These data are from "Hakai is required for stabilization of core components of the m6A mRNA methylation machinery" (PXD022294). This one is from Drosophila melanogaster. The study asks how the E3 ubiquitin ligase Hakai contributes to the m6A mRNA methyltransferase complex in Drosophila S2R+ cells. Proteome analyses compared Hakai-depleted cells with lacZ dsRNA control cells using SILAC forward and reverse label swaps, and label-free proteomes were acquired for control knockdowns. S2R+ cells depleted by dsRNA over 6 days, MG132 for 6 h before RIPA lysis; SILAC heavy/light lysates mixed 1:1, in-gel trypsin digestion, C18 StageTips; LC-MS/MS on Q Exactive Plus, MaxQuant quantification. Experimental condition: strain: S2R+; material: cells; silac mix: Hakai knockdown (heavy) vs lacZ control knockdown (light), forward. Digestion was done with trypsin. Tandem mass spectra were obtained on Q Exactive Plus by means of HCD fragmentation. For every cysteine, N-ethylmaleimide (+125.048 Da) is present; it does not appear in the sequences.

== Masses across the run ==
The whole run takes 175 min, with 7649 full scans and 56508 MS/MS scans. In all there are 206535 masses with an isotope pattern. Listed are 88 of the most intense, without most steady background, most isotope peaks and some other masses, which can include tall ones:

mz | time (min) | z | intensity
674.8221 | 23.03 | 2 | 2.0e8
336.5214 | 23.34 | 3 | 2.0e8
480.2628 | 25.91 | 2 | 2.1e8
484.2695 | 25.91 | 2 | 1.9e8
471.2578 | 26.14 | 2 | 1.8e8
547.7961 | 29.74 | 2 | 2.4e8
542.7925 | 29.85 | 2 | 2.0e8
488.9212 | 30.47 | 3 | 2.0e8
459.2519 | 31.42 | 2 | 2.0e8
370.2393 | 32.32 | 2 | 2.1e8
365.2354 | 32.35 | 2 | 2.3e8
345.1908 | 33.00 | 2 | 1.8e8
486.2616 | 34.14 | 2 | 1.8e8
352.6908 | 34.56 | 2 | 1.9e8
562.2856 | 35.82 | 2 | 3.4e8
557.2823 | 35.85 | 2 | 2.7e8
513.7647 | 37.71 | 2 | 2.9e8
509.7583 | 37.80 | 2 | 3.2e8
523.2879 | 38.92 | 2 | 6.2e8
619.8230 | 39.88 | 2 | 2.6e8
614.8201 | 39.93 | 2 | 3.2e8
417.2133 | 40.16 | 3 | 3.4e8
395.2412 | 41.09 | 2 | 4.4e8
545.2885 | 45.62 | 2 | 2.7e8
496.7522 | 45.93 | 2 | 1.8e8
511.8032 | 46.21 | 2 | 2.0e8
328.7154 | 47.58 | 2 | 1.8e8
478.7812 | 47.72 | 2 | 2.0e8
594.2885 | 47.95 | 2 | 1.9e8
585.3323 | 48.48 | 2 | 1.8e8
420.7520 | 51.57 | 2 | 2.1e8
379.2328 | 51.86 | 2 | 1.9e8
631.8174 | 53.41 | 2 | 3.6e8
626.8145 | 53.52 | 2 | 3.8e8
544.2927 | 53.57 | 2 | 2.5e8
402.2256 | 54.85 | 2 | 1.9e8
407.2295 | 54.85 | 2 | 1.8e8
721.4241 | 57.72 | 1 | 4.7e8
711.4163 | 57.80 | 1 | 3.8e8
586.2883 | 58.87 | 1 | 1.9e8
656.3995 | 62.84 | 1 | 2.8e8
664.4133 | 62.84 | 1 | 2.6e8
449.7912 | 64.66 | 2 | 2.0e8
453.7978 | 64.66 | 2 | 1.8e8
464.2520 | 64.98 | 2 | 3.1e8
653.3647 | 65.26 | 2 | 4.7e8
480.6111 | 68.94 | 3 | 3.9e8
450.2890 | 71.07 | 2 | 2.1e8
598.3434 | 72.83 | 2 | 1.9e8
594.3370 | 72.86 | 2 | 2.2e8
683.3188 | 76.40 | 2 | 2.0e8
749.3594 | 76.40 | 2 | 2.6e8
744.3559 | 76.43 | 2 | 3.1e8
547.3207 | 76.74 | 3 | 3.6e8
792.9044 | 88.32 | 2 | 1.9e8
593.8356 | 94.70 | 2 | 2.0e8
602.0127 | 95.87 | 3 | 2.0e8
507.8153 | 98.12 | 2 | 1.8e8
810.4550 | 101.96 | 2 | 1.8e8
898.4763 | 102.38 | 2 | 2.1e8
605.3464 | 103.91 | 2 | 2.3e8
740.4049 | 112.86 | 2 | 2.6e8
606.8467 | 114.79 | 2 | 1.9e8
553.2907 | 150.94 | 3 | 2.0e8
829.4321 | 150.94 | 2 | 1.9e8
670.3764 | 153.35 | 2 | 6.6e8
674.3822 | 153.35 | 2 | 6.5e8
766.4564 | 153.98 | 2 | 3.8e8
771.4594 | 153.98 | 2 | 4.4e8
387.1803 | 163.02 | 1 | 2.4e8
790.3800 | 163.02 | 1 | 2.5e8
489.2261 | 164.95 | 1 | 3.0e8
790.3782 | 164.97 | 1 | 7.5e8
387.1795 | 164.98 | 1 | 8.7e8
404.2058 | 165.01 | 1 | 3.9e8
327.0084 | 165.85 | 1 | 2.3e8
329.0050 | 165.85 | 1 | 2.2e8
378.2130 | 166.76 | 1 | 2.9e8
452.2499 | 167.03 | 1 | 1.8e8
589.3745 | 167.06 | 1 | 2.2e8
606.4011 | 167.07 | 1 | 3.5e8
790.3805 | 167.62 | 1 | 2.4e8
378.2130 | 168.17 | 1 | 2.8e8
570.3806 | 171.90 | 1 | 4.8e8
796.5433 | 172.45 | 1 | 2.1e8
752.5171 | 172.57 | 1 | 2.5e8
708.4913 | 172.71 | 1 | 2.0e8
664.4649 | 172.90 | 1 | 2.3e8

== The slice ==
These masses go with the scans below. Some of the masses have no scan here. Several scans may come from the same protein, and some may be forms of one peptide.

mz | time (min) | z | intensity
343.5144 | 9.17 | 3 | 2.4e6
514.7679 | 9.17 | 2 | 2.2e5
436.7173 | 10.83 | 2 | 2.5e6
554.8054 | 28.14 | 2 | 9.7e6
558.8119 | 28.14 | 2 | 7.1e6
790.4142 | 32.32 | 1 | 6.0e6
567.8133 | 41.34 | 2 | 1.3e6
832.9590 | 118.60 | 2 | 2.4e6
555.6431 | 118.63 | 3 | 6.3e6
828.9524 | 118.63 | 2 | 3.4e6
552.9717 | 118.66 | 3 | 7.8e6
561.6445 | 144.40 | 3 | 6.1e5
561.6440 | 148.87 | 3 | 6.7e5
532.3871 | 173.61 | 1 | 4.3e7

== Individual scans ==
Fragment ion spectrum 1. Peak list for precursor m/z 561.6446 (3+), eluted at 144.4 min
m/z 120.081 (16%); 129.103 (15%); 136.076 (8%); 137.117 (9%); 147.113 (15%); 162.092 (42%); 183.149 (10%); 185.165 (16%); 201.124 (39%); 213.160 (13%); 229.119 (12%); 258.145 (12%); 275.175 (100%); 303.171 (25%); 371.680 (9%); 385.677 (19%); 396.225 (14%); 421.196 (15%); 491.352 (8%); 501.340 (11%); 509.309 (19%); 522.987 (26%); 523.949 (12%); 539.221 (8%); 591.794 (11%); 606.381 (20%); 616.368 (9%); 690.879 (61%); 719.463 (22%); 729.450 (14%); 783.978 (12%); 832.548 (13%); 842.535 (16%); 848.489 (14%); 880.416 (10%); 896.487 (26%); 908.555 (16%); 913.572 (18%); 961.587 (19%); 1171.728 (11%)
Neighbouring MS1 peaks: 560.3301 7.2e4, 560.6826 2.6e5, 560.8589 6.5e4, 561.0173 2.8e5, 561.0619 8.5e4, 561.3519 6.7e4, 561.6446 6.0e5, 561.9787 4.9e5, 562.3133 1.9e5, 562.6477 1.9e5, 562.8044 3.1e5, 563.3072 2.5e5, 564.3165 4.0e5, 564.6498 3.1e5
Fragment annotation: 129.10 -> y1-H2O; 136.08 -> imm Y; 147.11 -> y1; 201.12 -> ID-CO internal; 229.12 -> ID internal; 258.15 -> y2-NH3; 303.17 -> b2; 385.68 -> b7 2+; 421.20 -> b8 2+; 501.34 -> y4; 591.79 -> b11 2+; 616.37 -> y5; 690.88 -> y13 2+; 729.45 -> y6; 842.54 -> y7; 913.57 -> y8
Assignment: (+26)-LYSADGHALIDLLQK
Reliability: favoured

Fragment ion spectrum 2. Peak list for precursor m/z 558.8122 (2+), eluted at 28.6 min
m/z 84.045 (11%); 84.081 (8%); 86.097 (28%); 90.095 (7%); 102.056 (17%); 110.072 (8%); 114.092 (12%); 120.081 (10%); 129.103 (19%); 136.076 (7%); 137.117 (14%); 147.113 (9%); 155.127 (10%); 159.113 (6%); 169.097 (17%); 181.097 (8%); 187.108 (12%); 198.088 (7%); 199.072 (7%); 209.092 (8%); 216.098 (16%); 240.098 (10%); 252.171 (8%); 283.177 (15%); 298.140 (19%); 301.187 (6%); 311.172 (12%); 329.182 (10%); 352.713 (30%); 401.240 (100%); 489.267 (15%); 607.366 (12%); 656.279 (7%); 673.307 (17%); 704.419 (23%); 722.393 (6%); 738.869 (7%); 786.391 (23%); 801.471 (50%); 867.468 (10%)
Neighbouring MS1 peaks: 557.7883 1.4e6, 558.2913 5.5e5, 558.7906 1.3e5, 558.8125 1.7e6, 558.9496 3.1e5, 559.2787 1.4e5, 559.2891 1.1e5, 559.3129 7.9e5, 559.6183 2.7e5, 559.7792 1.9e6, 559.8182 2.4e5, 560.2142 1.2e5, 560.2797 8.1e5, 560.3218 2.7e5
Fragment annotation: 84.05 -> imm E-H2O; 102.06 -> imm E; 137.12 -> y1-H2O; 155.13 -> y1; 159.11 -> a2; 169.10 -> b2-H2O; 187.11 -> b2; 298.14 -> b3-H2O; 352.71 -> y7 2+; 401.24 -> y8 2+; 607.37 -> y6; 704.42 -> y7; 801.47 -> y8
Assignment: VSEPPPAVGQK(+8)
Reliability: secure

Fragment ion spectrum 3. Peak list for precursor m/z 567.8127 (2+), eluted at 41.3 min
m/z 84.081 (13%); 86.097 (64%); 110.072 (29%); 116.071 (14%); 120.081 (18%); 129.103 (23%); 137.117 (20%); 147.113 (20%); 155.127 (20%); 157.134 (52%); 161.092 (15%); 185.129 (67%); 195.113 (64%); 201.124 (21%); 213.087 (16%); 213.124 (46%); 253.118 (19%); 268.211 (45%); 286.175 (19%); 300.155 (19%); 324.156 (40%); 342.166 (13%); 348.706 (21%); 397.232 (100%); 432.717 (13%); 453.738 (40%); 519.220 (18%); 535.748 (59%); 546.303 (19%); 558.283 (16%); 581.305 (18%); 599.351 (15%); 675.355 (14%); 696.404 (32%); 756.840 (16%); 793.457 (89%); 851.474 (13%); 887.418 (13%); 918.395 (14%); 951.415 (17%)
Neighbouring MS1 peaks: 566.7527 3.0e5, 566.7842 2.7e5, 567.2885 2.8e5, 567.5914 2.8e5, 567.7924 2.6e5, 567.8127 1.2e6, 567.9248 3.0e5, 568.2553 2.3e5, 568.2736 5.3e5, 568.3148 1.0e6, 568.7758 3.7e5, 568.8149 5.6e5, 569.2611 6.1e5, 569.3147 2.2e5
Fragment annotation: 84.08 -> imm K-NH3; 129.10 -> y1-H2O; 147.11 -> y1; 185.13 -> a2; 195.11 -> b2-H2O; 213.12 -> b2; 324.16 -> b3-H2O; 342.17 -> b3; 348.71 -> y7 2+; 397.23 -> y8 2+; 599.35 -> y6; 696.40 -> y7; 793.46 -> y8
Assignment: (+26)-VSEPPPAVGQK
Reliability: probable

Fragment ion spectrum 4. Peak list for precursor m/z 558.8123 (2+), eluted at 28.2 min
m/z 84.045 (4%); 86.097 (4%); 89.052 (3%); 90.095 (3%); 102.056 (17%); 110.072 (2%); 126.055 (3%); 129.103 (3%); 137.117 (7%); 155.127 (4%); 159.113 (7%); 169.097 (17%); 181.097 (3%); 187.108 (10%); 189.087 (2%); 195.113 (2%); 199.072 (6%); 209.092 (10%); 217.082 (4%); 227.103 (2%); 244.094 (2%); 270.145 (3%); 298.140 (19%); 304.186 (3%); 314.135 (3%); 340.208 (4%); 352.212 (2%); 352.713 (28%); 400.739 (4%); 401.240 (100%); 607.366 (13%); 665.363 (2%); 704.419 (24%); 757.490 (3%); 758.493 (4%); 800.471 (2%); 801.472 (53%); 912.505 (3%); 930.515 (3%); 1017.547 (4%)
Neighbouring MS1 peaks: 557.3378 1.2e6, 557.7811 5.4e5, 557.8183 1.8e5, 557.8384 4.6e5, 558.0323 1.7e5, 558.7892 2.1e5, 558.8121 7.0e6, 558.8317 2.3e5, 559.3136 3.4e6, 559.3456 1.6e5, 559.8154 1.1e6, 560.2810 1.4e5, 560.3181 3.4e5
Same precursor as scan 2 and at about the same time. The peaks in common include scan 2's b2, y1, y6, y7, y7 2+, y8 and y8 2+.
Fragment annotation: 84.05 -> imm E-H2O; 102.06 -> imm E; 137.12 -> y1-H2O; 155.13 -> y1; 159.11 -> a2; 169.10 -> b2-H2O; 187.11 -> b2; 189.09 -> SE-CO internal; 195.11 -> PP internal; 199.07 -> SE-H2O internal; 209.09 -> EP-H2O internal; 217.08 -> SE internal; 227.10 -> EP internal; 298.14 -> b3-H2O; 304.19 -> y6 2+; 314.14 -> SEP internal; 340.21 -> y3; 352.71 -> y7 2+; 401.24 -> y8 2+; 607.37 -> y6; 704.42 -> y7; 801.47 -> y8; 912.51 -> y9-H2O; 930.52 -> y9; 1017.55 -> y10
Assignment: VSEPPPAVGQK(+8)
Reliability: secure

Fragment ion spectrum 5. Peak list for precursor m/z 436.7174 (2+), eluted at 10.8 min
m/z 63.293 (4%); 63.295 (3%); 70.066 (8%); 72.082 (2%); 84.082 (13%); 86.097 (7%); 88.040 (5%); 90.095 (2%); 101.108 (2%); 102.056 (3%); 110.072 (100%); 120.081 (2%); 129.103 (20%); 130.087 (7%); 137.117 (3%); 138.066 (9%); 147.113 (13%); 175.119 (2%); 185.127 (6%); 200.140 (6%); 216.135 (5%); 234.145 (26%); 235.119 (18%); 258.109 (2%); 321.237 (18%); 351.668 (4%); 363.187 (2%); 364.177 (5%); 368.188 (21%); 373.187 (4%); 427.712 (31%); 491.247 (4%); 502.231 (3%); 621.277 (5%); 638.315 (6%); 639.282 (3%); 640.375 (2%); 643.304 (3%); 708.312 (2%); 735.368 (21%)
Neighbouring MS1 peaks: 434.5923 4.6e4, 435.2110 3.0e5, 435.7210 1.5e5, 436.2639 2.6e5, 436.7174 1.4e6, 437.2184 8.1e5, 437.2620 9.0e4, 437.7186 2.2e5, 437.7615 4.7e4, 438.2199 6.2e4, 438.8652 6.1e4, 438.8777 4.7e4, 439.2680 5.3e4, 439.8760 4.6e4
Fragment annotation: 70.07 -> imm P; 84.08 -> imm K-NH3; 101.11 -> imm K; 102.06 -> imm E; 110.07 -> imm H; 120.08 -> imm F; 129.10 -> y1-H2O; 130.09 -> y1-NH3; 147.11 -> y1; 216.14 -> y2-H2O; 234.15 -> y2; 235.12 -> b2; 258.11 -> QE internal; 363.19 -> y3; 364.18 -> b3-H2O; 368.19 -> y6 2+; 373.19 -> PFQ internal; 427.71 -> precursor-H2O 2+; 491.25 -> y4; 502.23 -> PFQE internal; 621.28 -> b5-H2O; 638.32 -> y5; 708.31 -> b6-H2O; 735.37 -> y6
Assignment: HPFQESK
Reliability: secure

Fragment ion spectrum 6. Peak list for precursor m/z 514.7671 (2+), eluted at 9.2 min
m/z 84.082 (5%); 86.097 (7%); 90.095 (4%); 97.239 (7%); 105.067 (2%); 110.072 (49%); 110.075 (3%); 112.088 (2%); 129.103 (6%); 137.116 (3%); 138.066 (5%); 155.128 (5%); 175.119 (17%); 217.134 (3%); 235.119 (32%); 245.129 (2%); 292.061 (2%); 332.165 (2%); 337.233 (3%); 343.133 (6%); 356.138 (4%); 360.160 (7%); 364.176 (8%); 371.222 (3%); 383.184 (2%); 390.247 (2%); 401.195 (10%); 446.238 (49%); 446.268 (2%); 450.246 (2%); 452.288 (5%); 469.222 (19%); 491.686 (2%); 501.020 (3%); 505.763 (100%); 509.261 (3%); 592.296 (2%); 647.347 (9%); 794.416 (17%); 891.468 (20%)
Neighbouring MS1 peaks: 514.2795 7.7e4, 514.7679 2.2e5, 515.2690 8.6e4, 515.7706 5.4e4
Relative to scan 5, the neutral mass is about 156.10 Da heavier. Recurring here: scan 5's b2. Shifted by that mass, divided by the ion's charge: that scan's y2 to 390.25 (y3 here), y4 to 647.35 (y5 here), y5 to 794.42 (y6 here), y6 to 891.47 (y7 here), y6 2+ to 446.24 (y7 2+ here).
Fragment annotation: 84.08 -> imm K-NH3; 110.07 -> imm H; 112.09 -> imm R-NH3; 175.12 -> y1; 217.13 -> PF-CO internal; 235.12 -> b2; 245.13 -> PF internal; 364.18 -> b3-H2O; 390.25 -> y3; 446.24 -> y7 2+; 505.76 -> precursor-H2O 2+; 647.35 -> y5; 794.42 -> y6; 891.47 -> y7
Assignment: HPFQESKR
Reliability: secure

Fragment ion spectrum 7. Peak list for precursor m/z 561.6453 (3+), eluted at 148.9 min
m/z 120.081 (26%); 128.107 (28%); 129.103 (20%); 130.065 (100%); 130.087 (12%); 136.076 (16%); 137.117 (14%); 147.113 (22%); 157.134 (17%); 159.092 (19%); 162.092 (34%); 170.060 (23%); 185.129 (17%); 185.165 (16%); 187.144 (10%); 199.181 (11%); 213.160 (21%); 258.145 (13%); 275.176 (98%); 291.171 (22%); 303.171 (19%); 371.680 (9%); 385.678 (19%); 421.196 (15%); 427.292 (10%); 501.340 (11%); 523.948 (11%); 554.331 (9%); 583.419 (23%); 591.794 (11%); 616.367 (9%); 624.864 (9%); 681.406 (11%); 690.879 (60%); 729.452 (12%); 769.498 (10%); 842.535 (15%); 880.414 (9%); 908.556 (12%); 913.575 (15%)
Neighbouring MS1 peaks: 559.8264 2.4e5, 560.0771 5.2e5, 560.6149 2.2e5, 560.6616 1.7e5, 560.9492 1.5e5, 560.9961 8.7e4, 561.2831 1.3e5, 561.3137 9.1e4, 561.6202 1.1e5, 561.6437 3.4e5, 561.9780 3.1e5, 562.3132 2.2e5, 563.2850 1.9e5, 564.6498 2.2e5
Fragment annotation: 129.10 -> y1-H2O; 130.09 -> y1-NH3; 136.08 -> imm Y; 147.11 -> y1; 157.13 -> AL-CO internal; 185.13 -> AL internal; 258.15 -> y2-NH3; 303.17 -> b2; 385.68 -> b7 2+; 421.20 -> b8 2+; 501.34 -> y4; 554.33 -> y10 2+; 591.79 -> b11 2+; 616.37 -> y5; 690.88 -> y13 2+; 729.45 -> y6; 842.54 -> y7; 913.58 -> y8
Assignment: (+26)-LYSADGHALIDLLQK
Reliability: favoured

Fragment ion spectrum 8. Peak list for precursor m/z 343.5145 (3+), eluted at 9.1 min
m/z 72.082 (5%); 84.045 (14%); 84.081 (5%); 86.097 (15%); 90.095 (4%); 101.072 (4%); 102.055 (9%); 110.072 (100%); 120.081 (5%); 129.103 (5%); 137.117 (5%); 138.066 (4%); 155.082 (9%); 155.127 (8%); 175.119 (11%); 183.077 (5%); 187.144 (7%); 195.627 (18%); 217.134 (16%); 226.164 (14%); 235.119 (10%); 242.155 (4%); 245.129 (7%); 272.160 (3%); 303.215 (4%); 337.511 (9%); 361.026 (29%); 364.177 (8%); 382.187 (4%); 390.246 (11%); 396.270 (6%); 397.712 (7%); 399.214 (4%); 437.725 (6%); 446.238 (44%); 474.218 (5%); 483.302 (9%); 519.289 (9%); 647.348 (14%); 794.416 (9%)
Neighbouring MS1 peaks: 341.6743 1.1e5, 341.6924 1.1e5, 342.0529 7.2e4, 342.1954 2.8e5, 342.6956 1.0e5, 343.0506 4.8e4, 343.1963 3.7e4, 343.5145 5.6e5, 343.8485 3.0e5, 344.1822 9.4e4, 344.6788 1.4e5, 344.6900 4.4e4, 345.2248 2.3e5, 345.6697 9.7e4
Same neutral mass as scan 6, at another charge and at about the same time. Shared peaks include that scan's b2, y1, y3, y5, y6 and y7 2+.
Fragment annotation: 84.05 -> imm E-H2O; 84.08 -> imm K-NH3; 101.07 -> imm Q; 102.06 -> imm E; 110.07 -> imm H; 120.08 -> imm F; 175.12 -> y1; 195.63 -> y3 2+; 217.13 -> PF-CO internal; 235.12 -> b2; 245.13 -> PF internal; 303.22 -> y2; 337.51 -> precursor-H2O 3+; 364.18 -> b3-H2O; 382.19 -> b3; 390.25 -> y3; 397.71 -> y6 2+; 437.73 -> y7-NH3 2+; 446.24 -> y7 2+; 519.29 -> y4; 647.35 -> y5; 794.42 -> y6
Assignment: HPFQESKR
Reliability: secure

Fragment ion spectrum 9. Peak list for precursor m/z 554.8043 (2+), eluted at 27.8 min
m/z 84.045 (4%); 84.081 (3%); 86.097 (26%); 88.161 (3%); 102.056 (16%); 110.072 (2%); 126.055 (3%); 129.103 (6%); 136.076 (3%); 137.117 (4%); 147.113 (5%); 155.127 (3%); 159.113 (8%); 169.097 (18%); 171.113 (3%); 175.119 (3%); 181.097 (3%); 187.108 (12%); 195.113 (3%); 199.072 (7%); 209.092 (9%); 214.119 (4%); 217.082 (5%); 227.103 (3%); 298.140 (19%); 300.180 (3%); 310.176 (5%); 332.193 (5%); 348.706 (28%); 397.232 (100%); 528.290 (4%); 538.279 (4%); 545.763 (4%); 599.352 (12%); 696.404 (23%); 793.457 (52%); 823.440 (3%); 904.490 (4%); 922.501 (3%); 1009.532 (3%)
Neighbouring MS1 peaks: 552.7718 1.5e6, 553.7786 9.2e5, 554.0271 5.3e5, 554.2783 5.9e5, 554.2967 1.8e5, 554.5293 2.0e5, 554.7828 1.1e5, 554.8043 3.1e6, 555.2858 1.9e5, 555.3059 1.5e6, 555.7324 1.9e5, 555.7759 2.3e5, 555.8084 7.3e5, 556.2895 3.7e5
Against scan 2, this peptide measures about 8.02 Da lighter. Shared peaks include that scan's b2. Moved by the same mass, divided by the ion's charge: that scan's y1 to 147.11, y6 to 599.35, y7 to 696.40, y7 2+ to 348.71, y8 to 793.46.
Fragment annotation: 84.05 -> imm E-H2O; 84.08 -> imm K-NH3; 102.06 -> imm E; 129.10 -> y1-H2O; 147.11 -> y1; 159.11 -> a2; 169.10 -> b2-H2O; 171.11 -> AV internal; 187.11 -> b2; 195.11 -> PP internal; 199.07 -> SE-H2O internal; 209.09 -> EP-H2O internal; 217.08 -> SE internal; 227.10 -> EP internal; 298.14 -> b3-H2O; 300.18 -> y6 2+; 332.19 -> y3; 348.71 -> y7 2+; 397.23 -> y8 2+; 599.35 -> y6; 696.40 -> y7; 793.46 -> y8; 904.49 -> y9-H2O; 922.50 -> y9; 1009.53 -> y10
Assignment: VSEPPPAVGQK
Reliability: secure

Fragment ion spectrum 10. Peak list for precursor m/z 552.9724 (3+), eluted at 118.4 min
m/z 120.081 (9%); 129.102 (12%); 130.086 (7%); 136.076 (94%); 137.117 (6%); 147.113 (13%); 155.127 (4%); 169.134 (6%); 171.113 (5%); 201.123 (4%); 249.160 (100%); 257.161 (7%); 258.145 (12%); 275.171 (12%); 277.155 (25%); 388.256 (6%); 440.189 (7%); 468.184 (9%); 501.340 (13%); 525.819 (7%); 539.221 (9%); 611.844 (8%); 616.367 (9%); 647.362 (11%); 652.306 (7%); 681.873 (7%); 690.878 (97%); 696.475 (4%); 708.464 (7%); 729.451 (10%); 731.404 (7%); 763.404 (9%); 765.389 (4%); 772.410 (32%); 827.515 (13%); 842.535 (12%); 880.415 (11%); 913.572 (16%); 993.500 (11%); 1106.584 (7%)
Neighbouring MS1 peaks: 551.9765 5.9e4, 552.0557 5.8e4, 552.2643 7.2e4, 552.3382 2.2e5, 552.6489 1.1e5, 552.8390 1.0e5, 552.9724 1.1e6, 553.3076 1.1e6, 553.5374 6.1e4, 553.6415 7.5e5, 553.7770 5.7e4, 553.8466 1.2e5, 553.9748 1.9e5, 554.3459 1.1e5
Fragment annotation: 129.10 -> y1-H2O; 130.09 -> y1-NH3; 136.08 -> imm Y; 147.11 -> y1; 249.16 -> a2; 257.16 -> y2-H2O; 258.15 -> y2-NH3; 275.17 -> y2; 277.16 -> b2; 388.26 -> y3; 501.34 -> y4; 525.82 -> y9 2+; 611.84 -> y11 2+; 616.37 -> y5; 647.36 -> y12 2+; 681.87 -> y13-H2O 2+; 690.88 -> y13 2+; 729.45 -> y6; 763.40 -> y14-H2O 2+; 772.41 -> y14 2+; 842.54 -> y7; 913.57 -> y8
Assignment: LYSADGHALIDLLQK
Reliability: secure

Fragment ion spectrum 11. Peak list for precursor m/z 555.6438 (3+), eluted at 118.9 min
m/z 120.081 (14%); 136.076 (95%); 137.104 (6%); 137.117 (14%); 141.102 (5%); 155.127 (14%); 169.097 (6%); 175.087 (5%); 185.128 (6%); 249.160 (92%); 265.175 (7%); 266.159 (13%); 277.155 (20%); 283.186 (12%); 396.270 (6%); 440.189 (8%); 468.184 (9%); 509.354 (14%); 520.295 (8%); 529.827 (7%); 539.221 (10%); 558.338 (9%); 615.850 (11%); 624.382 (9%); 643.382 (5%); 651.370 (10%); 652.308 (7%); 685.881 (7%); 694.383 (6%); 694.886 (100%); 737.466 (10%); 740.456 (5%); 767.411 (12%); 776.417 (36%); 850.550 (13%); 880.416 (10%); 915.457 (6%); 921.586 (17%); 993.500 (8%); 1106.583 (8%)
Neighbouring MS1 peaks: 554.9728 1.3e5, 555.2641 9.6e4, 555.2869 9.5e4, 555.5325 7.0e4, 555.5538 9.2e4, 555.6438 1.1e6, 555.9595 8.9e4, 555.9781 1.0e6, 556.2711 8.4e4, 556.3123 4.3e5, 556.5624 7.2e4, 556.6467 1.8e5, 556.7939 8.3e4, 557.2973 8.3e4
Compared with scan 10, this peptide measures about 8.01 Da heavier. The peaks in common include that scan's b2. Shifted by that mass: that scan's y1 to 155.13, y2 to 283.19, y3 to 396.27, y4 to 509.35, y5 to 624.38.
Fragment annotation: 136.08 -> imm Y; 137.12 -> y1-H2O; 155.13 -> y1; 185.13 -> AL internal; 249.16 -> a2; 265.18 -> y2-H2O; 266.16 -> y2-NH3; 277.16 -> b2; 283.19 -> y2; 396.27 -> y3; 509.35 -> y4; 529.83 -> y9 2+; 558.34 -> y10 2+; 615.85 -> y11 2+; 624.38 -> y5; 651.37 -> y12 2+; 685.88 -> y13-H2O 2+; 694.89 -> y13 2+; 737.47 -> y6; 767.41 -> y14-H2O 2+; 776.42 -> y14 2+; 850.55 -> y7; 921.59 -> y8
Assignment: LYSADGHALIDLLQK(+8)
Reliability: secure

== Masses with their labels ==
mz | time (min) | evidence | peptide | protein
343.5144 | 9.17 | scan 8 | HPFQESKR | Naprt
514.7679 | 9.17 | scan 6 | HPFQESKR | Naprt
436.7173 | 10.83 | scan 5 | HPFQESK | Naprt
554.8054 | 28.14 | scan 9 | VSEPPPAVGQK | Naprt
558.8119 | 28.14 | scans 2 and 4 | VSEPPPAVGQK(+8) | Naprt
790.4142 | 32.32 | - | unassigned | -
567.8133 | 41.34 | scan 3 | (+26)-VSEPPPAVGQK | Naprt
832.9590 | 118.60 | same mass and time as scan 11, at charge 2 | LYSADGHALIDLLQK(+8) | Naprt
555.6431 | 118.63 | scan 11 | LYSADGHALIDLLQK(+8) | Naprt
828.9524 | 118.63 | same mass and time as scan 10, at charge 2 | LYSADGHALIDLLQK | Naprt
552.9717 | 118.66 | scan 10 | LYSADGHALIDLLQK | Naprt
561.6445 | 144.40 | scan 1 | (+26)-LYSADGHALIDLLQK (uncertain) | Naprt, if the peptide is right
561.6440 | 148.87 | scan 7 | (+26)-LYSADGHALIDLLQK (uncertain) | Naprt, if the peptide is right
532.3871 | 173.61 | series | likely an ethoxylated polymer, in a series 44.026 Da apart in neutral mass | -

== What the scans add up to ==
- Scans 2, 3, 4, 5, 6, 8, 9, 10 and 11: 4 peptides of Nicotinate phosphoribosyltransferase (Naprt, Q9VQX4). These scans cover residues 437-462 and 467-474 of its 555 residues. Scans 1 and 7 may belong here too.